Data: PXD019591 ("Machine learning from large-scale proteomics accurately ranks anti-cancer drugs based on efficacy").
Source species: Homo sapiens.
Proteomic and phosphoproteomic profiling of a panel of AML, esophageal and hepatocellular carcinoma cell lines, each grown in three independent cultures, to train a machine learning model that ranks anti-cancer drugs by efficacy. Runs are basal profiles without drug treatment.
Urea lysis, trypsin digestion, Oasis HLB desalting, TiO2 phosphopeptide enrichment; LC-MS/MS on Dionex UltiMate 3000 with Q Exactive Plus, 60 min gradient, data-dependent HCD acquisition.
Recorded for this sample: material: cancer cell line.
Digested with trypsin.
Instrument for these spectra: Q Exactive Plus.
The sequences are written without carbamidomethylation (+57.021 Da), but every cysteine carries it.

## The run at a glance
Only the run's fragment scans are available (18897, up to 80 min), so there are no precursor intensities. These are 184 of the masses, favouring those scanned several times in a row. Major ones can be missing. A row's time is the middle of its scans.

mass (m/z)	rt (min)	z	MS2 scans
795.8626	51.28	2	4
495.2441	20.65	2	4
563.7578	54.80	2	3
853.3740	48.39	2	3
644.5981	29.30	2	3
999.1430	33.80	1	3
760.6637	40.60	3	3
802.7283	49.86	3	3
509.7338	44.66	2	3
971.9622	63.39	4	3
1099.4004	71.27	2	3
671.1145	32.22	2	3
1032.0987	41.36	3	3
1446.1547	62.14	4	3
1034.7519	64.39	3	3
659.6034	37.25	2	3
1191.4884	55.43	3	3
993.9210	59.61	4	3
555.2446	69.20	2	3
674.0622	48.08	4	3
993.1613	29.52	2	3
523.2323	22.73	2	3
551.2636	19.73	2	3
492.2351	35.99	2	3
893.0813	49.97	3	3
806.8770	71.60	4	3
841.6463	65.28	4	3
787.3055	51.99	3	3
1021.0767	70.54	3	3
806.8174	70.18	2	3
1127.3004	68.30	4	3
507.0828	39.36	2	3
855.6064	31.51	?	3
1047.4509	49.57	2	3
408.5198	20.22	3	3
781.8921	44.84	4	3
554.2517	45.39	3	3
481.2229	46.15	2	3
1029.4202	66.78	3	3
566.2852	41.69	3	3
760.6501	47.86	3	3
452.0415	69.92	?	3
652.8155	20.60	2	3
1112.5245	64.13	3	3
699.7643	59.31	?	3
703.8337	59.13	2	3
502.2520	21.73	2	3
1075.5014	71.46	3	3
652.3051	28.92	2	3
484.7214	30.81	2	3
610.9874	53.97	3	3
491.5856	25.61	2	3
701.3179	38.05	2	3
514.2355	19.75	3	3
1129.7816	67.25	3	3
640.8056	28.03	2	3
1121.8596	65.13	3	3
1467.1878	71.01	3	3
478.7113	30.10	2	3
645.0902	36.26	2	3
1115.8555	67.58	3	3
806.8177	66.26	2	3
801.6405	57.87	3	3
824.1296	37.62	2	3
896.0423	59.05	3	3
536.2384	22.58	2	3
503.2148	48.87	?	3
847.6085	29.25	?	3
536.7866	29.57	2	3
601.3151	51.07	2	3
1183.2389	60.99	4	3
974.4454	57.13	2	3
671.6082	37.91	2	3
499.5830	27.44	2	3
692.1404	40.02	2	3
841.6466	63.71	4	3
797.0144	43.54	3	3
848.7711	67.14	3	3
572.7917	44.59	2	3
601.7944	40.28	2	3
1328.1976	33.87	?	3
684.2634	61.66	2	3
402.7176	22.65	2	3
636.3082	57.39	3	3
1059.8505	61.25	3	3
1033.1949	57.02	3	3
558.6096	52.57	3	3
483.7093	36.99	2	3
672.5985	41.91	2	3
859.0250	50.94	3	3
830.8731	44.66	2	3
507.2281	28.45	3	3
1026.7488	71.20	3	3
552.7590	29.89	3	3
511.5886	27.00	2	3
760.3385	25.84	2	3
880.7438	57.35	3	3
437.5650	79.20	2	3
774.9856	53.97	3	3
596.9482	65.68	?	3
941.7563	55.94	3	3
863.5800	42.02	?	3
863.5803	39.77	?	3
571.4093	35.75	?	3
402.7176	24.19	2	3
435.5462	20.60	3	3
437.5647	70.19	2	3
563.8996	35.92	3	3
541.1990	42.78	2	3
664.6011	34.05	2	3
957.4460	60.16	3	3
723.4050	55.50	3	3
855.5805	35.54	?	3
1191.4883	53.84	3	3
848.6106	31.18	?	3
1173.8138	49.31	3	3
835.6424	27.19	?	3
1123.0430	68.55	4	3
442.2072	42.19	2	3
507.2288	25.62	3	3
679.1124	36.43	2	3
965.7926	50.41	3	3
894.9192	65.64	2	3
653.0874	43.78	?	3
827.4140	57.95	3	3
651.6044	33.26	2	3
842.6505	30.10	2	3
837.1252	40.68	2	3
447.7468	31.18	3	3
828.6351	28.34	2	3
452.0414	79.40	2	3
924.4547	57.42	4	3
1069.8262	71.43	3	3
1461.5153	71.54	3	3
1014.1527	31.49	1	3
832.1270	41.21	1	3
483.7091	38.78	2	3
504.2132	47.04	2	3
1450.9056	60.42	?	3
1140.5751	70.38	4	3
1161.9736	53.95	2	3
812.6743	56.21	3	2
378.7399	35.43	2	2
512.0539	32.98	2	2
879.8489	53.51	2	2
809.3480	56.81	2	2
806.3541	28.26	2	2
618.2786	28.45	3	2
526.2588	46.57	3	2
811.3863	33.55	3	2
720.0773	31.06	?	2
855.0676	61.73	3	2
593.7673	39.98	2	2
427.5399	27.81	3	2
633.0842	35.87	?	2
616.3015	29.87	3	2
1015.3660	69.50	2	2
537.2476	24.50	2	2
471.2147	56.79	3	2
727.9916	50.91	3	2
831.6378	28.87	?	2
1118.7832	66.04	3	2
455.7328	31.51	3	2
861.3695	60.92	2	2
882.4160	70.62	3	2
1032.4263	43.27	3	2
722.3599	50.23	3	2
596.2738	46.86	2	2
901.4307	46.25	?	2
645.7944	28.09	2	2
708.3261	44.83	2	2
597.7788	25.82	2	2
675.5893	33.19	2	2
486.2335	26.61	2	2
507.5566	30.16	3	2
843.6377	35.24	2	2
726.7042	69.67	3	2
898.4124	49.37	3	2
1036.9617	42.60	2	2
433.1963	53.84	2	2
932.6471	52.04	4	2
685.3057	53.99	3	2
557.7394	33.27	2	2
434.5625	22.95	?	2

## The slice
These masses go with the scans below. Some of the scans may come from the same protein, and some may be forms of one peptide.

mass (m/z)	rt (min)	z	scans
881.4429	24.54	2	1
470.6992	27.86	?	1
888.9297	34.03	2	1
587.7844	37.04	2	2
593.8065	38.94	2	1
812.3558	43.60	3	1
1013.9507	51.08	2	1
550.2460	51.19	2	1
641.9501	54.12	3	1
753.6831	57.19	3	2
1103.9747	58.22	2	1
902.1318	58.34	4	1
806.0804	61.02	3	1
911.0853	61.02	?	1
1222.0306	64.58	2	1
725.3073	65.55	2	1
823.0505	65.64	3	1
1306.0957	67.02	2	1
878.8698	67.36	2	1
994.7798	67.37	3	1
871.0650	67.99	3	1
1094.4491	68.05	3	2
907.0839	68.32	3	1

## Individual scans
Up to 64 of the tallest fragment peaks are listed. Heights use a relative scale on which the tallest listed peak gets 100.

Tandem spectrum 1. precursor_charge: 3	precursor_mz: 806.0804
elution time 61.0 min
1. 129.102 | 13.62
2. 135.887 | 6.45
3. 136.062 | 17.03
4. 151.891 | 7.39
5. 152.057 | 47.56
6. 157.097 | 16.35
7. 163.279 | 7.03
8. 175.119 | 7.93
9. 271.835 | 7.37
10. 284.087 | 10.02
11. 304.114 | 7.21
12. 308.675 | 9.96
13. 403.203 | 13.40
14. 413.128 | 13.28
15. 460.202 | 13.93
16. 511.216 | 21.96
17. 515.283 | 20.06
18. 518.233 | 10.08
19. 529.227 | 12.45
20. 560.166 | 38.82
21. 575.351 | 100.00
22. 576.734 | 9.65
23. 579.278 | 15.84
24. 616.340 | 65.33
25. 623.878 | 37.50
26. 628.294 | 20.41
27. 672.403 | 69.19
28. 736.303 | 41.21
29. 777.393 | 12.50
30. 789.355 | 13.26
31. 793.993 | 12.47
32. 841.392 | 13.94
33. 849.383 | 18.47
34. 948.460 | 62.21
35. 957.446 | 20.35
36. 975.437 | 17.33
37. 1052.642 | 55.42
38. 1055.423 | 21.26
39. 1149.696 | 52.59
Likeliest peptide: S[Phospho]PSDPSHVSVPPPPLLLPAATTR
Posterior probability: 0.75
Competing matches: SPS[Phospho]DPSHVSVPPPPLLLPAATTR, probability 0.10; SPSDPS[Phospho]HVSVPPPPLLLPAATTR, probability 0.05
Positional isomers that this scan does not fully resolve.
From: Polyhomeotic-like protein 3 (PHC3, Q8NDX5)
Marked peaks, taking the likeliest candidate:
* 575.351 = y(11)²⁺
* 672.403 = y(13)²⁺
* 616.340 = y(6)
* 1052.642 = y(10)
* 1149.696 = y(11)
* 623.878 = y(12)²⁺
* 1055.423 = b(10)-H2O
* 789.355 = b(8)-H3PO4
* 308.675 = y(6)²⁺
* 576.734 = b(11)-H2O²⁺
* 175.119 = y(1)

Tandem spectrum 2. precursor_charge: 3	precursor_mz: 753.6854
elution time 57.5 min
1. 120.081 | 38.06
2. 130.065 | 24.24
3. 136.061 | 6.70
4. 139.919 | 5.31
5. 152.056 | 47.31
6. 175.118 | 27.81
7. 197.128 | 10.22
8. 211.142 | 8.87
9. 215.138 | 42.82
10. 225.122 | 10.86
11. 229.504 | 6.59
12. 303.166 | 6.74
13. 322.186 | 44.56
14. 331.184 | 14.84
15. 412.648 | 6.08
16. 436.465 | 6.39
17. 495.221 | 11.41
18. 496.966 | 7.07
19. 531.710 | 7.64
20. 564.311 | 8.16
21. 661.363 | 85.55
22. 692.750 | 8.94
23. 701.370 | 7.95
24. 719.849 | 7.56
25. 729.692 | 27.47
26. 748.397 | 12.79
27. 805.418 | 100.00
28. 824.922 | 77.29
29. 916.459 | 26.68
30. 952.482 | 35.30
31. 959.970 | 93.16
Likeliest peptide: ELSNS[Phospho]PLRENSFGSPLEFR
Posterior probability: 0.98
Competing matches: none close
From: Serine/arginine repetitive matrix protein 2 (SRRM2, Q9UQ35)
Marked peaks:
* 805.418 = y(7)
* 959.970 = y(17)-H3PO4²⁺
* 661.363 = y(5)
* 824.922 = y(14)²⁺
* 322.186 = y(2)
* 215.138 = a(2)
* 120.081 = imm. F
* 952.482 = y(8)
* 175.118 = y(1)
* 916.459 = y(16)-H3PO4²⁺
* 331.184 = y(5)²⁺
* 748.397 = y(6)
* 225.122 = b(2)-H2O
* 211.142 = PL internal
* 564.311 = y(4)
* 719.849 = y(12)²⁺

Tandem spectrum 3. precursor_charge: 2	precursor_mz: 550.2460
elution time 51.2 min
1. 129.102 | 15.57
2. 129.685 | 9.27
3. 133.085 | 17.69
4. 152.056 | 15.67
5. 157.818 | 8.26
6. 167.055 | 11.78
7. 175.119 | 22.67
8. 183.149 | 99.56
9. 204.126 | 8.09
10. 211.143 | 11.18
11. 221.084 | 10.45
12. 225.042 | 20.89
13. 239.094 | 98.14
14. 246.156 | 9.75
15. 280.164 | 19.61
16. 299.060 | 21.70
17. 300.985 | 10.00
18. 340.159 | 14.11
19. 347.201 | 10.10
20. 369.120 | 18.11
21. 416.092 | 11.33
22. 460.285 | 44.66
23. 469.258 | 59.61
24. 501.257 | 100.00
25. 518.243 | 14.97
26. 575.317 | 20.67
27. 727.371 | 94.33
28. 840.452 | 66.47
Likeliest peptide: PLS[Phospho]M[Oxidation]DLTAR
Posterior probability: 0.99
Competing matches: none close
From: Uncharacterized protein KIAA1671 (KIAA1671, Q9BY89)
Marked peaks:
* 501.257 = precursor-H3PO4²⁺
* 183.149 = a(2)
* 460.285 = y(4)
* 175.119 = y(1)
* 575.317 = y(5)
* 280.164 = b(3)-H3PO4
* 518.243 = precursor-CH4SO²⁺
* 211.143 = b(2)
* 347.201 = y(3)
* 246.156 = y(2)

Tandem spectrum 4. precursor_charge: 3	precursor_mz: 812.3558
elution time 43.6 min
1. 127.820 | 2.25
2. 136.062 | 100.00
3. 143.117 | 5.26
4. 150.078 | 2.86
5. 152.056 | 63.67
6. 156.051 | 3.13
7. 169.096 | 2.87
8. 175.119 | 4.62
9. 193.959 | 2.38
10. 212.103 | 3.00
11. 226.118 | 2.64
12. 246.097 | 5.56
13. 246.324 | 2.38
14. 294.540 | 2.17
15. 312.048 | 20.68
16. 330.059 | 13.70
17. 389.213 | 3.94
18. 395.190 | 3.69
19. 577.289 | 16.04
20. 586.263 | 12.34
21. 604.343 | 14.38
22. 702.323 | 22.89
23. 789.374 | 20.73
Likeliest peptide: GLPNGPTHAFSSPSES[Phospho]PDSTVDR
Posterior probability: 0.40
Competing matches: GLPNGPTHAFSSPS[Phospho]ESPDSTVDR, probability 0.10; GLPNGPTHAFSS[Phospho]PSESPDSTVDR, probability 0.05; anything else, probability 0.45
Positional isomers that this scan does not fully resolve.
From: Ankyrin repeat domain-containing protein 50 (ANKRD50, Q9ULJ7), if the peptide is right
Marked peaks, taking the likeliest candidate:
* 789.374 = y(7)
* 577.289 = y(5)
* 586.263 = y(11)-H3PO4²⁺
* 143.117 = a(2)
* 175.119 = y(1)
* 389.213 = y(3)
* 395.190 = y(7)²⁺

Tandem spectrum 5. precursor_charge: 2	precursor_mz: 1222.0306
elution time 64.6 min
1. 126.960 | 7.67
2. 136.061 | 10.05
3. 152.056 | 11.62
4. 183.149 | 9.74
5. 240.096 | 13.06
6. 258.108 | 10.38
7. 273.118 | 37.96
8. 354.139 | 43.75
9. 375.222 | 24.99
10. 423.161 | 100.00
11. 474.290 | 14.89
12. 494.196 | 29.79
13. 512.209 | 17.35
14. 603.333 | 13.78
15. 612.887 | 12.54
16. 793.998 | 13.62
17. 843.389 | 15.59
Likeliest peptide: EQNSALPTSS[Phospho]QDEELMEVVEK
Posterior probability: 0.20
Competing matches: EQNSALPTS[Phospho]SQDEELMEVVEK, probability 0.15; EQNSALPT[Phospho]SSQDEELMEVVEK, probability 0.15; EQNS[Phospho]ALPTSSQDEELMEVVEK, probability 0.10; anything else, probability 0.40
Positional isomers that this scan does not fully resolve.
From: Serine/arginine repetitive matrix protein 2 (SRRM2, Q9UQ35), if the peptide is right
Marked peaks, taking the likeliest candidate:
* 354.139 = b(3)-H2O
* 273.118 = NSA internal
* 375.222 = y(3)
* 512.209 = b(5)-H2O
* 474.290 = y(4)
* 603.333 = y(5)
* 240.096 = b(2)-H2O
* 258.108 = b(2)

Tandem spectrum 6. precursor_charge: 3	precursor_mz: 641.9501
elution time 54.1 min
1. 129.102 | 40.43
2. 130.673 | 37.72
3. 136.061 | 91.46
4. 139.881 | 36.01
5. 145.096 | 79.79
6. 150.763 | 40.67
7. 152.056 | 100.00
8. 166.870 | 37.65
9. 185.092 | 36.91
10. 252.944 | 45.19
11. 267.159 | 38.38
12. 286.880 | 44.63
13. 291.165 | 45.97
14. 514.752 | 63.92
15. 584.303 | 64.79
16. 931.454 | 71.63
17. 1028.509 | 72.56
Likeliest peptide: TAESQT[Phospho]PTPSATSFFSGK
Posterior probability: 0.35
Competing matches: TAES[Phospho]QTPTPSATSFFSGK, probability 0.10; TAESQTPT[Phospho]PSATSFFSGK, probability 0.05; T[Phospho]AESQTPTPSATSFFSGK, probability 0.05; anything else, probability 0.45
Positional isomers that this scan does not fully resolve.
From: Double-stranded RNA-specific adenosine deaminase (ADAR, P55265), if the peptide is right
Marked peaks, taking the likeliest candidate:
* 145.096 = a(2)
* 1028.509 = y(10)
* 931.454 = y(9)
* 514.752 = y(10)²⁺
* 291.165 = y(3)
* 129.102 = y(1)-H2O

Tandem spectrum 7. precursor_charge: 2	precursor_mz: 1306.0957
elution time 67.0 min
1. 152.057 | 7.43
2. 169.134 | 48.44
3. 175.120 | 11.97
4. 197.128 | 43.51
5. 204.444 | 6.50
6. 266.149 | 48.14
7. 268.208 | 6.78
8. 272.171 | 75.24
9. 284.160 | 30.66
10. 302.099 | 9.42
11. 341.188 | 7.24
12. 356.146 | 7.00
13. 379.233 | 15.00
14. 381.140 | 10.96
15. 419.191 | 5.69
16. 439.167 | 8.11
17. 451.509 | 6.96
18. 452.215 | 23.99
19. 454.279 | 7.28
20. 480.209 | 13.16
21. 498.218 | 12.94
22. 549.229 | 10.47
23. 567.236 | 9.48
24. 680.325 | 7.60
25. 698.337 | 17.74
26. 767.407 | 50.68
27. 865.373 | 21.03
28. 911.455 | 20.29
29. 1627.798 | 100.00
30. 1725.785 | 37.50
Likeliest peptide: EGDPVSLSTPLETEFGSPSELS[Phospho]PR
Posterior probability: 0.90
Competing matches: none close
From: Telomerase Cajal body protein 1 (WRAP53, Q9BUR4)
Marked peaks:
* 1627.798 = y(15)-H3PO4
* 272.171 = y(2)
* 767.407 = y(7)-H3PO4
* 169.134 = PV-CO internal
* 266.149 = PVS-H2O internal
* 197.128 = PV internal
* 1725.785 = y(15)
* 284.160 = PVS internal
* 865.373 = y(7)
* 911.455 = y(9)-H3PO4
* 698.337 = b(7)
* 480.209 = b(5)-H2O
* 498.218 = b(5)
* 175.120 = y(1)
* 381.140 = b(4)-H2O
* 567.236 = b(6)-H2O
* 302.099 = b(3)
* 439.167 = y(3)
* 680.325 = b(7)-H2O
* 454.279 = y(4)-H3PO4
* 341.188 = y(3)-H3PO4

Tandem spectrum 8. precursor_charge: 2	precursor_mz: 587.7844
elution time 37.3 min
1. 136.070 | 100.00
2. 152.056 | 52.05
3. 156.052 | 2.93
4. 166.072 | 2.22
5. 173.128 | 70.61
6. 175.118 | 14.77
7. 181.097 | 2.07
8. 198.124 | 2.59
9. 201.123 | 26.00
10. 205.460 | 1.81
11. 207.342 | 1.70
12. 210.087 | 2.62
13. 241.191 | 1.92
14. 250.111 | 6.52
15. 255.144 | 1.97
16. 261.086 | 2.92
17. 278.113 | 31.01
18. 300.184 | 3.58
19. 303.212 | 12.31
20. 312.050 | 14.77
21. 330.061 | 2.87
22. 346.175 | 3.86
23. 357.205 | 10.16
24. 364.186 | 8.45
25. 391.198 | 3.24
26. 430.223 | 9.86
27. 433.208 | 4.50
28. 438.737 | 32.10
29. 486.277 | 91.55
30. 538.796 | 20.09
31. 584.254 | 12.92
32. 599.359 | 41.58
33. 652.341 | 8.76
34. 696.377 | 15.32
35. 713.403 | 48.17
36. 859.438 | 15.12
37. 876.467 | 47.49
Likeliest peptide: SLYNLGGS[Phospho]KR
Posterior probability: 0.99
Competing matches: none close
From: Keratin, type II cytoskeletal 5 (KRT5, P13647) (or a close relative), a common contaminant
Marked peaks:
* 486.277 = y(5)-H3PO4
* 173.128 = a(2)
* 713.403 = y(7)-H3PO4
* 876.467 = y(8)-H3PO4
* 599.359 = y(6)-H3PO4
* 438.737 = y(8)-H3PO4²⁺
* 278.113 = YN internal
* 201.123 = b(2)
* 538.796 = precursor-H3PO4²⁺
* 175.118 = y(1)
* 584.254 = y(5)
* 303.212 = y(2)
* 357.205 = y(7)-H3PO4²⁺
* 364.186 = b(3)
* 346.175 = b(3)-H2O
* 300.184 = y(6)-H3PO4²⁺
* 391.198 = LYN internal

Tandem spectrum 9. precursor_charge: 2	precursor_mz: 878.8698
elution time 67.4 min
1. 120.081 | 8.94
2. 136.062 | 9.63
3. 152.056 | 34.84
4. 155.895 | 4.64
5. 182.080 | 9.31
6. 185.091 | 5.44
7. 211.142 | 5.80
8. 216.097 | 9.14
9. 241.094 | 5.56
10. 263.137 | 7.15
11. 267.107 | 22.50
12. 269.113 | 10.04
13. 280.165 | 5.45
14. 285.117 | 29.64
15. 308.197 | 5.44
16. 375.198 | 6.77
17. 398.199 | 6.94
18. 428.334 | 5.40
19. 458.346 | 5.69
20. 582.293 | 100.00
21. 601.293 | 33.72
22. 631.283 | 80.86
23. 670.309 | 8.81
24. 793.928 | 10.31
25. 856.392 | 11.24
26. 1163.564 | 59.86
Likeliest peptide: NTS[Phospho]LPPLWS[Phospho]PEAER
Posterior probability: 0.90
Competing matches: NT[Phospho]SLPPLWS[Phospho]PEAER, probability 0.10
Positional isomers that this scan does not fully resolve.
From: Nuclear pore complex protein Nup153 (NUP153, P49790)
Marked peaks, taking the likeliest candidate:
* 582.293 = y(10)-H3PO4²⁺
* 631.283 = y(10)²⁺
* 1163.564 = y(10)-H3PO4
* 601.293 = y(5)
* 285.117 = b(3)-H3PO4
* 856.392 = y(7)-H3PO4
* 216.097 = b(2)
* 670.309 = y(6)-H3PO4
* 398.199 = b(4)-H3PO4
* 375.198 = y(3)
* 211.142 = LP internal
* 308.197 = LPP internal

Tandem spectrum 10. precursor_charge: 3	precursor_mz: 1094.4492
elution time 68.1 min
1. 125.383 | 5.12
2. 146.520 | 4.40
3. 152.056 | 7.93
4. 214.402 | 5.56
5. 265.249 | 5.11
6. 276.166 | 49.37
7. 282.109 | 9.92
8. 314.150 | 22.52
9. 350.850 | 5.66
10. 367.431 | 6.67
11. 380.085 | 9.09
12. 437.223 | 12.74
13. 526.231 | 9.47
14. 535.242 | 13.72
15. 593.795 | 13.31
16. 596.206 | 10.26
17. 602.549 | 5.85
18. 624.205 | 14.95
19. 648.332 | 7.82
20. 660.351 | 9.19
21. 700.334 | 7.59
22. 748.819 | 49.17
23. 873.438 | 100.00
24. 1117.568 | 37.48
Likeliest peptide: TCNS[Phospho]PQNSTDSVSDIVPDS[Phospho]PFPGALGSDTR
Posterior probability: 0.35
Competing matches: T[Phospho]CNSPQNSTDSVSDIVPDS[Phospho]PFPGALGSDTR, probability 0.05; anything else, probability 0.60
Positional isomers that this scan does not fully resolve.
From: Ubiquitin carboxyl-terminal hydrolase 10 (USP10, Q14694), if the peptide is right
Marked peaks, taking the likeliest candidate:
* 873.438 = y(9)
* 276.166 = y(2)
* 748.819 = y(14)²⁺
* 1117.568 = y(11)
* 624.205 = PDS[Phospho]PF internal
* 535.242 = y(5)
* 593.795 = y(12)-H3PO4²⁺
* 437.223 = y(9)²⁺
* 380.085 = PDS[Phospho] internal
* 648.332 = y(6)

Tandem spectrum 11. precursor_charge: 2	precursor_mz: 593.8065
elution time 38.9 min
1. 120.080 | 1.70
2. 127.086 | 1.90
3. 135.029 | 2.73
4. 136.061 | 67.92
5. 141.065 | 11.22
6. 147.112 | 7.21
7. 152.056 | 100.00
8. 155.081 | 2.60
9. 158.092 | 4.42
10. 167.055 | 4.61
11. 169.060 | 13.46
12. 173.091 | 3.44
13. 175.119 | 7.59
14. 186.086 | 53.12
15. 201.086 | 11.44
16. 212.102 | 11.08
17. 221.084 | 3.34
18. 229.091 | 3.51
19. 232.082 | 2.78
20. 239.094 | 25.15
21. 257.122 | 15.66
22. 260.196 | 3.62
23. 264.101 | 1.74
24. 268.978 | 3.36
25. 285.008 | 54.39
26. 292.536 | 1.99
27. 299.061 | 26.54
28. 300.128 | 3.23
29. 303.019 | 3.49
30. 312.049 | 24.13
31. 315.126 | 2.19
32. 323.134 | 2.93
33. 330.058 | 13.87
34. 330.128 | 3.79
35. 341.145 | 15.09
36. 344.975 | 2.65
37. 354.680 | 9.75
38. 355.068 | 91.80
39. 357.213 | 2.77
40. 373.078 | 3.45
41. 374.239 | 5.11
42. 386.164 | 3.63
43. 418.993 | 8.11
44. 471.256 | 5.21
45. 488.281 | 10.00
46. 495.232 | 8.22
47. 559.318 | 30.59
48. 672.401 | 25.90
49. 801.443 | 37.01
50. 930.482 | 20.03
Likeliest peptide: ANAEELANNLK
Posterior probability: 0.99
Competing matches: none close
From: ATP-dependent RNA helicase DDX42 (DDX42, Q86XP3)
Marked peaks:
* 186.086 = b(2)
* 801.443 = y(7)
* 559.318 = y(5)
* 672.401 = y(6)
* 930.482 = y(8)
* 257.122 = b(3)
* 169.060 = b(2)-NH3
* 488.281 = y(4)
* 147.112 = y(1)
* 471.256 = y(4)-NH3
* 374.239 = y(3)
* 158.092 = a(2)
* 330.128 = AEE internal
* 386.164 = b(4)
* 260.196 = y(2)
* 300.128 = ANN internal
* 357.213 = y(3)-NH3
* 315.126 = NAE internal

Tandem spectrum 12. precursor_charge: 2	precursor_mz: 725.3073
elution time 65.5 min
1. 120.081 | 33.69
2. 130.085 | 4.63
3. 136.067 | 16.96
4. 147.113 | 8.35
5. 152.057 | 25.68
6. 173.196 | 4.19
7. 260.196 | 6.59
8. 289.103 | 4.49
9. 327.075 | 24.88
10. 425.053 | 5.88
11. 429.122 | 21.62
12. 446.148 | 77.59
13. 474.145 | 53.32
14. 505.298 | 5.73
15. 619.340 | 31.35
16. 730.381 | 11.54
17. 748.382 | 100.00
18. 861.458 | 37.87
Likeliest peptide: CNS[Phospho]FIENSSALK
Posterior probability: 0.99
Competing matches: none close
From: Rho family-interacting cell polarization regulator 2 (RIPOR2, Q9Y4F9)
Marked peaks:
* 748.382 = y(7)
* 861.458 = y(8)
* 120.081 = imm. F
* 619.340 = y(6)
* 147.113 = y(1)
* 260.196 = y(2)
* 425.053 = b(3)-NH3
* 505.298 = y(5)
* 130.085 = y(1)-NH3

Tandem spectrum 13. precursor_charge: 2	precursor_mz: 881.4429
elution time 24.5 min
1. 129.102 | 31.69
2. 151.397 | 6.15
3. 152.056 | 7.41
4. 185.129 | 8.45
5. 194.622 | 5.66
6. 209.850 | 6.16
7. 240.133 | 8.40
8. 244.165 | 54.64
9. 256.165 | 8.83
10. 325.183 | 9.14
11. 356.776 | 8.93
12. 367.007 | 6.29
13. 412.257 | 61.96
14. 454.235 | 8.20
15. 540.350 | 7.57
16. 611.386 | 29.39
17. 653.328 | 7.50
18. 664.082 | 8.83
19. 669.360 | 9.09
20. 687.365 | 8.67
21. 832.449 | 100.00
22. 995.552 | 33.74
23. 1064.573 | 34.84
Likeliest peptide: ALASEKS[Phospho]PTADAKPAPK
Posterior probability: 0.90
Competing matches: ALAS[Phospho]EKSPTADAKPAPK, probability 0.05
Positional isomers that this scan does not fully resolve.
From: Ladinin-1 (LAD1, O00515)
Marked peaks, taking the likeliest candidate:
* 832.449 = precursor-H3PO4²⁺
* 412.257 = y(4)
* 244.165 = y(2)
* 1064.573 = y(11)-H3PO4
* 995.552 = y(10)
* 129.102 = y(1)-H2O
* 611.386 = y(6)
* 325.183 = b(4)-H2O
* 669.360 = b(7)-H3PO4
* 256.165 = b(3)
* 185.129 = b(2)
* 454.235 = b(5)-H2O
* 540.350 = y(5)

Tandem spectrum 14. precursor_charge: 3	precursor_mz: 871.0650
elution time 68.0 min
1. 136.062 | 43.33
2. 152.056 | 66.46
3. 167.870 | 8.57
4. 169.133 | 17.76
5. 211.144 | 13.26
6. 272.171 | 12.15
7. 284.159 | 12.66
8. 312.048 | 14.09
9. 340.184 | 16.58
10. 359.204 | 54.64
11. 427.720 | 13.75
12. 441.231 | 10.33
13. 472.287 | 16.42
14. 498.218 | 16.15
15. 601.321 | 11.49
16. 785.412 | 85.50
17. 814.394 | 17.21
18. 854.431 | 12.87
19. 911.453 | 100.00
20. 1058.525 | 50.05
Likeliest peptide: EGDPVSLSTPLETEFGS[Phospho]PSELSPR
Posterior probability: 0.90
Competing matches: none close
From: Telomerase Cajal body protein 1 (WRAP53, Q9BUR4)
Marked peaks:
* 911.453 = y(9)-H3PO4
* 785.412 = y(7)
* 359.204 = y(3)
* 1058.525 = y(10)-H3PO4
* 814.394 = y(15)-H3PO4²⁺
* 340.184 = PLE internal
* 472.287 = y(4)
* 498.218 = b(5)
* 427.720 = y(8)-H3PO4²⁺
* 211.144 = PL internal
* 854.431 = y(8)-H3PO4
* 284.159 = PVS internal
* 272.171 = y(2)
* 441.231 = TPLE internal

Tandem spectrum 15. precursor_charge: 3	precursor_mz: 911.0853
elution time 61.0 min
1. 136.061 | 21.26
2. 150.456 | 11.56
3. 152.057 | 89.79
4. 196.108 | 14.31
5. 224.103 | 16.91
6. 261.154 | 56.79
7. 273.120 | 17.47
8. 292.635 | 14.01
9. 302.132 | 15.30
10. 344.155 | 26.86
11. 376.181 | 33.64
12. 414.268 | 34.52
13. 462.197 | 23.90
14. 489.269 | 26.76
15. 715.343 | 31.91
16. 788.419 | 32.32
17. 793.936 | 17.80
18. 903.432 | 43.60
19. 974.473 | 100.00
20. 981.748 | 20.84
Likeliest peptide: TGNAYLTAELST[Phospho]PDGSVADGEILDNK
Posterior probability: 0.45
Competing matches: TGNAYLTAELS[Phospho]TPDGSVADGEILDNK, probability 0.25; TGNAYLT[Phospho]AELSTPDGSVADGEILDNK, probability 0.15; anything else, probability 0.15
Positional isomers that this scan does not fully resolve.
From: Tripartite motif-containing protein 2 (TRIM2, Q9C040)
Marked peaks, taking the likeliest candidate:
* 974.473 = y(9)
* 261.154 = y(2)
* 903.432 = y(8)
* 376.181 = y(3)
* 788.419 = y(7)
* 715.343 = y(14)²⁺
* 344.155 = b(4)
* 489.269 = y(4)
* 273.120 = b(3)
* 302.132 = TAE internal

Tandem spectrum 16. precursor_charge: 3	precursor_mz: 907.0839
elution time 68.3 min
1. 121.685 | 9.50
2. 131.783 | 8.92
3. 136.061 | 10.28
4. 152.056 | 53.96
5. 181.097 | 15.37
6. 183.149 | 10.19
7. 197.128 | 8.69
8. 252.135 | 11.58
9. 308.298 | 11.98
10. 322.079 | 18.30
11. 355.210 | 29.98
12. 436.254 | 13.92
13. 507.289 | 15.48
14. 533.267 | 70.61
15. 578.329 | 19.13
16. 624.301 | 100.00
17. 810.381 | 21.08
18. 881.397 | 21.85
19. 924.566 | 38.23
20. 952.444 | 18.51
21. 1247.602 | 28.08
Likeliest peptide: T[Phospho]PAALAALS[Phospho]LTGSGTPPTAANYPSSSR
Posterior probability: 0.30
Competing matches: T[Phospho]PAALAALSLTGS[Phospho]GTPPTAANYPSSSR, probability 0.25; T[Phospho]PAALAALSLTGSGT[Phospho]PPTAANYPSSSR, probability 0.20; T[Phospho]PAALAALSLT[Phospho]GSGTPPTAANYPSSSR, probability 0.15
Positional isomers that this scan does not fully resolve.
From: Serine/arginine repetitive matrix protein 2 (SRRM2, Q9UQ35)
Marked peaks, taking the likeliest candidate:
* 624.301 = y(12)²⁺
* 533.267 = y(5)
* 1247.602 = y(12)
* 881.397 = y(8)
* 810.381 = y(7)
* 578.329 = b(7)-H3PO4
* 952.444 = y(9)
* 507.289 = b(6)-H3PO4
* 181.097 = b(2)-H3PO4
* 436.254 = b(5)-H3PO4
* 252.135 = b(3)-H3PO4

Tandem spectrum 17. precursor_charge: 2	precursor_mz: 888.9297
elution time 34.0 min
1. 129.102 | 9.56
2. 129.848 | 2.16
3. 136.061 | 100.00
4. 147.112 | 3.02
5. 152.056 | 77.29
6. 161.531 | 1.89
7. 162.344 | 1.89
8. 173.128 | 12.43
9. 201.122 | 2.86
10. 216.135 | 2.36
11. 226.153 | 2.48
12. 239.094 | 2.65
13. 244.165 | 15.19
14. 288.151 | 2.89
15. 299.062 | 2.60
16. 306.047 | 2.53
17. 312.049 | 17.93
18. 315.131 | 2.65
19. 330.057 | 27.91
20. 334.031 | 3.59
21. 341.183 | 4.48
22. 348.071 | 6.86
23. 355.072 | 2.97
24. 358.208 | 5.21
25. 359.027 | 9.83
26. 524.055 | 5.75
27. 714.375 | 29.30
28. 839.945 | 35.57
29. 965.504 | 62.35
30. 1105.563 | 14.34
Likeliest peptide: SISASKAS[Phospho]PPGDLQNPK
Posterior probability: 0.98
Competing matches: none close
From: DNA fragmentation factor subunit alpha (DFFA, O00273)
Marked peaks:
* 965.504 = y(9)
* 839.945 = precursor-H3PO4²⁺
* 714.375 = y(6)
* 244.165 = y(2)
* 1105.563 = y(11)-H3PO4
* 173.128 = a(2)
* 129.102 = y(1)-H2O
* 358.208 = y(3)
* 341.183 = b(4)-H2O
* 147.112 = y(1)
* 288.151 = b(3)
* 201.122 = b(2)
* 226.153 = y(2)-H2O

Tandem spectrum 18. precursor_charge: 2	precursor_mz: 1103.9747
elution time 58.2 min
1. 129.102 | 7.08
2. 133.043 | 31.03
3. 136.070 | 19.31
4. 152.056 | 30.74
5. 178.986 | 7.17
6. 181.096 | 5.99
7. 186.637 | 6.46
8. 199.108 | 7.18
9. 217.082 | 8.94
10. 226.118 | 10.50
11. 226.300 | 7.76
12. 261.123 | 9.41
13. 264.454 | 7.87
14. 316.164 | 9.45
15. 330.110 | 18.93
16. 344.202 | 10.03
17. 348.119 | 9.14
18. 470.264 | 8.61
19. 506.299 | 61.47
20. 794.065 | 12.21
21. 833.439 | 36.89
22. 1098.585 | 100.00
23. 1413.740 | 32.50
Likeliest peptide: ESMCSTPAFPVS[Phospho]PETPYVK
Posterior probability: 0.90
Competing matches: none close
From: Tensin-3 (TNS3, Q68CZ2)
Marked peaks:
* 1098.585 = y(10)-H3PO4
* 506.299 = y(4)
* 833.439 = y(7)
* 1413.740 = y(13)-H3PO4
* 133.043 = imm. C(cam)
* 330.110 = b(3)-H2O
* 316.164 = PAF internal
* 261.123 = PY internal
* 348.119 = b(3)
* 217.082 = b(2)
* 199.108 = TP internal
* 129.102 = y(1)-H2O
* 181.096 = TP-H2O internal

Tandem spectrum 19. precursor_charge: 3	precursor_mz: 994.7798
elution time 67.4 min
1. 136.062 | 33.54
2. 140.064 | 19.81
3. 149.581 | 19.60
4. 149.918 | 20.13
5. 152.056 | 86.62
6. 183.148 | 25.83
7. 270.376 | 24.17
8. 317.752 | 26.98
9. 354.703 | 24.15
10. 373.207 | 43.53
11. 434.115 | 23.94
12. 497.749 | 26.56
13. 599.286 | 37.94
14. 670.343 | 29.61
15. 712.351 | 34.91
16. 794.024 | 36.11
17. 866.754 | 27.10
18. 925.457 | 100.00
Likeliest peptide: EDSTLALAVGSESPLAT[Phospho]PAS[Phospho]PSAAPEPEK
Posterior probability: 0.20
Competing matches: EDSTLALAVGSES[Phospho]PLATPAS[Phospho]PSAAPEPEK, probability 0.10; EDS[Phospho]TLALAVGSESPLATPAS[Phospho]PSAAPEPEK, probability 0.10; EDST[Phospho]LALAVGSESPLATPAS[Phospho]PSAAPEPEK, probability 0.05; anything else, probability 0.55
Positional isomers that this scan does not fully resolve.
From: Uncharacterized protein KIAA1671 (KIAA1671, Q9BY89), if the peptide is right
Marked peaks, taking the likeliest candidate:
* 925.457 = y(9)
* 373.207 = y(3)
* 712.351 = b(7)-H2O
* 670.343 = y(6)
* 497.749 = y(10)-H3PO4²⁺

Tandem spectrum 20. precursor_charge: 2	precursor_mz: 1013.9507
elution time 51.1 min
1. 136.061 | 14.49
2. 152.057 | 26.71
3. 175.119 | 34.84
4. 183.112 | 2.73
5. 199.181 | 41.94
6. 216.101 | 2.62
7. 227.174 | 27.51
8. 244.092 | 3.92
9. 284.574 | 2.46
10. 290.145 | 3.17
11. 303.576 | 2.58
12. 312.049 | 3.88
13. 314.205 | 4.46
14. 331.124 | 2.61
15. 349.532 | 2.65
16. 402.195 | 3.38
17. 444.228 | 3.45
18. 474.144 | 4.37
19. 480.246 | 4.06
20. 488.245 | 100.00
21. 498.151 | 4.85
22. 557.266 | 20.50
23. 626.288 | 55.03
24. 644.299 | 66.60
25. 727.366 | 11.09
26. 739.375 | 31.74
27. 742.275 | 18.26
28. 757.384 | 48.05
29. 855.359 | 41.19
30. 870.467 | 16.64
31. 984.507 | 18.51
Likeliest peptide: LLSSNEDDANILSS[Phospho]PTDR
Posterior probability: 0.98
Competing matches: none close
From: Mediator of RNA polymerase II transcription subunit 24 (MED24, O75448)
Marked peaks:
* 488.245 = y(4)
* 644.299 = y(6)-H3PO4
* 757.384 = y(7)-H3PO4
* 199.181 = a(2)
* 855.359 = y(7)
* 175.119 = y(1)
* 227.174 = b(2)
* 557.266 = y(5)-H3PO4
* 984.507 = y(9)-H3PO4
* 742.275 = y(6)
* 870.467 = y(8)-H3PO4
* 314.205 = b(3)
* 474.144 = NEDD internal
* 244.092 = NE internal
* 402.195 = LSSN internal
* 290.145 = y(2)
* 331.124 = SNE internal

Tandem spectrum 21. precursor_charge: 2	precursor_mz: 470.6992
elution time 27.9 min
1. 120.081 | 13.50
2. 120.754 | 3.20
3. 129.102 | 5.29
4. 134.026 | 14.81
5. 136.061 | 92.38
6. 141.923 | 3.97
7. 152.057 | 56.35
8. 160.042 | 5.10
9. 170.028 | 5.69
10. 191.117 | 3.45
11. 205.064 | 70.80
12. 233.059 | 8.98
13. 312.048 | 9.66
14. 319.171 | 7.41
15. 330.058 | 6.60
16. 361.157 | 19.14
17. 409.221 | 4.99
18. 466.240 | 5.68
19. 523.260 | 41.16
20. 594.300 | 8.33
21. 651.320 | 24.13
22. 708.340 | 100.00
Likeliest peptide: ECGQGFSR
Posterior probability: 0.90
Competing matches: none close
From: Zinc finger protein 875 (ZNF875, P10072)
Marked peaks:
* 651.320 = y(6)
* 120.081 = imm. F
* 594.300 = y(5)
* 466.240 = y(4)
* 409.221 = y(3)

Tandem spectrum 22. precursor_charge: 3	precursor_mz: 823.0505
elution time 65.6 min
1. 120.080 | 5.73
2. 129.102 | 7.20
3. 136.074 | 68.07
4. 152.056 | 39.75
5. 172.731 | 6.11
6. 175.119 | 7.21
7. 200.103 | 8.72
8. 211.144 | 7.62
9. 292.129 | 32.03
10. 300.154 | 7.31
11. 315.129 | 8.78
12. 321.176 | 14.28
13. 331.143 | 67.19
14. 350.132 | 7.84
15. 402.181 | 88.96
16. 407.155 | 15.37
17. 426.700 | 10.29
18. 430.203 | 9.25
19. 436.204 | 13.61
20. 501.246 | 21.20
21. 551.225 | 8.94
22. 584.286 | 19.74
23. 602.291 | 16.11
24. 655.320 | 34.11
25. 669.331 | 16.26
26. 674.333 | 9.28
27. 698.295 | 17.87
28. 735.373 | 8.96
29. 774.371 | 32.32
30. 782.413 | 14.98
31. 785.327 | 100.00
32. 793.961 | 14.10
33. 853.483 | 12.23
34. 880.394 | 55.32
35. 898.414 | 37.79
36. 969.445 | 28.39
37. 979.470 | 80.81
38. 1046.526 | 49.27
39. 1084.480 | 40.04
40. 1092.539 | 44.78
Likeliest peptide: SQRDS[Phospho]LIVIYQDAISFDDSSK
Posterior probability: 0.70
Competing matches: S[Phospho]QRDSLIVIYQDAISFDDSSK, probability 0.30
Positional isomers that this scan does not fully resolve.
From: Stonin-2 (STON2, Q8WXE9)
Marked peaks, taking the likeliest candidate:
* 785.327 = y(7)
* 979.470 = b(8)
* 136.074 = imm. Y
* 880.394 = b(7)
* 1092.539 = b(9)
* 1084.480 = y(10)
* 898.414 = y(8)
* 292.129 = YQ internal
* 969.445 = y(9)
* 698.295 = y(6)
* 669.331 = b(6)-H3PO4
* 407.155 = YQD internal
* 782.413 = b(7)-H3PO4
* 321.176 = y(3)
* 436.204 = y(4)
* 551.225 = y(5)
* 315.129 = QDA internal
* 350.132 = SFD internal
* 300.154 = DAI internal
* 129.102 = y(1)-H2O
* 120.080 = imm. F

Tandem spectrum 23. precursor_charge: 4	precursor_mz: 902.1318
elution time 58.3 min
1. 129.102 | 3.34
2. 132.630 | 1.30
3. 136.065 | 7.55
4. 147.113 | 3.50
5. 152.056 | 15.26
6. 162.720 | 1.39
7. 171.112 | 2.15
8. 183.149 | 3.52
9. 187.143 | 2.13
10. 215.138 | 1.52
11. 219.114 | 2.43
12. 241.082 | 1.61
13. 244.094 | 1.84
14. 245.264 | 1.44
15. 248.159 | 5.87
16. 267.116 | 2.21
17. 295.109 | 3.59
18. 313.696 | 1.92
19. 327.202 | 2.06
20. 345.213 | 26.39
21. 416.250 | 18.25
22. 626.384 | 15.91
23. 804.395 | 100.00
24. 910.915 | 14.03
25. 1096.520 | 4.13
Likeliest peptide: YMAENPTAGVVQEEEEDNLEYDS[Phospho]DGNPIAPTK
Posterior probability: 0.50
Competing matches: anything else, probability 0.50
From: ATP-dependent RNA helicase DDX42 (DDX42, Q86XP3), if the peptide is right
Marked peaks:
* 345.213 = y(3)
* 416.250 = y(4)
* 626.384 = y(6)
* 248.159 = y(2)
* 1096.520 = y(11)-H3PO4
* 295.109 = b(2)
* 147.113 = y(1)
* 129.102 = y(1)-H2O
* 267.116 = a(2)
* 327.202 = y(3)-H2O
* 313.696 = y(6)²⁺

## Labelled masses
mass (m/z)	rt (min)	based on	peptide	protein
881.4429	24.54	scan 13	ALASEKS[Phospho]PTADAKPAPK (site uncertain)	LAD1
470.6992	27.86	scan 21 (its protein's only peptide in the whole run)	ECGQGFSR	ZNF875 (rests on one peptide)
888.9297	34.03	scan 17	SISASKAS[Phospho]PPGDLQNPK	DFFA
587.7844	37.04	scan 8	SLYNLGGS[Phospho]KR	KRT5 (or a close relative), a contaminant
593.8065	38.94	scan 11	ANAEELANNLK	DDX42
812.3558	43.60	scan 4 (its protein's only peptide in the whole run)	GLPNGPTHAFSSPSES[Phospho]PDSTVDR (only a guess)	ANKRD50, if the peptide is right (rests on one peptide)
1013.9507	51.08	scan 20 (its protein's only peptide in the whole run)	LLSSNEDDANILSS[Phospho]PTDR	MED24 (rests on one peptide)
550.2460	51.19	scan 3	PLS[Phospho]M[Oxidation]DLTAR	KIAA1671
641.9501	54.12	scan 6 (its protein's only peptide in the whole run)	TAESQT[Phospho]PTPSATSFFSGK (only a guess)	ADAR, if the peptide is right (rests on one peptide)
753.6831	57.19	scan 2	ELSNS[Phospho]PLRENSFGSPLEFR	SRRM2
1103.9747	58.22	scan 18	ESMCSTPAFPVS[Phospho]PETPYVK	TNS3
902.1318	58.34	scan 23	YMAENPTAGVVQEEEEDNLEYDS[Phospho]DGNPIAPTK (uncertain)	DDX42, if the peptide is right
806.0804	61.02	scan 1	S[Phospho]PSDPSHVSVPPPPLLLPAATTR (site uncertain)	PHC3
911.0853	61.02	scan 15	TGNAYLTAELST[Phospho]PDGSVADGEILDNK (site uncertain)	TRIM2
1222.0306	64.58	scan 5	EQNSALPTSS[Phospho]QDEELMEVVEK (only a guess)	SRRM2, if the peptide is right
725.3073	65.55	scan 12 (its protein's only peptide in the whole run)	CNS[Phospho]FIENSSALK	RIPOR2 (rests on one peptide)
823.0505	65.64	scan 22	SQRDS[Phospho]LIVIYQDAISFDDSSK (site uncertain)	STON2
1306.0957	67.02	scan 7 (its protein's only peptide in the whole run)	EGDPVSLSTPLETEFGSPSELS[Phospho]PR	WRAP53 (rests on one peptide)
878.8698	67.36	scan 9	NTS[Phospho]LPPLWS[Phospho]PEAER (site uncertain)	NUP153
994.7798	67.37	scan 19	EDSTLALAVGSESPLAT[Phospho]PAS[Phospho]PSAAPEPEK (only a guess)	KIAA1671, if the peptide is right
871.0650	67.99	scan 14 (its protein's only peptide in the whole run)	EGDPVSLSTPLETEFGS[Phospho]PSELSPR	WRAP53 (rests on one peptide)
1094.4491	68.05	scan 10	TCNS[Phospho]PQNSTDSVSDIVPDS[Phospho]PFPGALGSDTR (only a guess)	USP10, if the peptide is right
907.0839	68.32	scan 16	T[Phospho]PAALAALS[Phospho]LTGSGTPPTAANYPSSSR (site uncertain)	SRRM2

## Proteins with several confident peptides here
- Scans 2 and 16: 2 peptides of Serine/arginine repetitive matrix protein 2 (SRRM2, Q9UQ35). These scans cover residues 1316-1334 and 2302-2328 of its 2752 residues. Scan 5 may belong here too.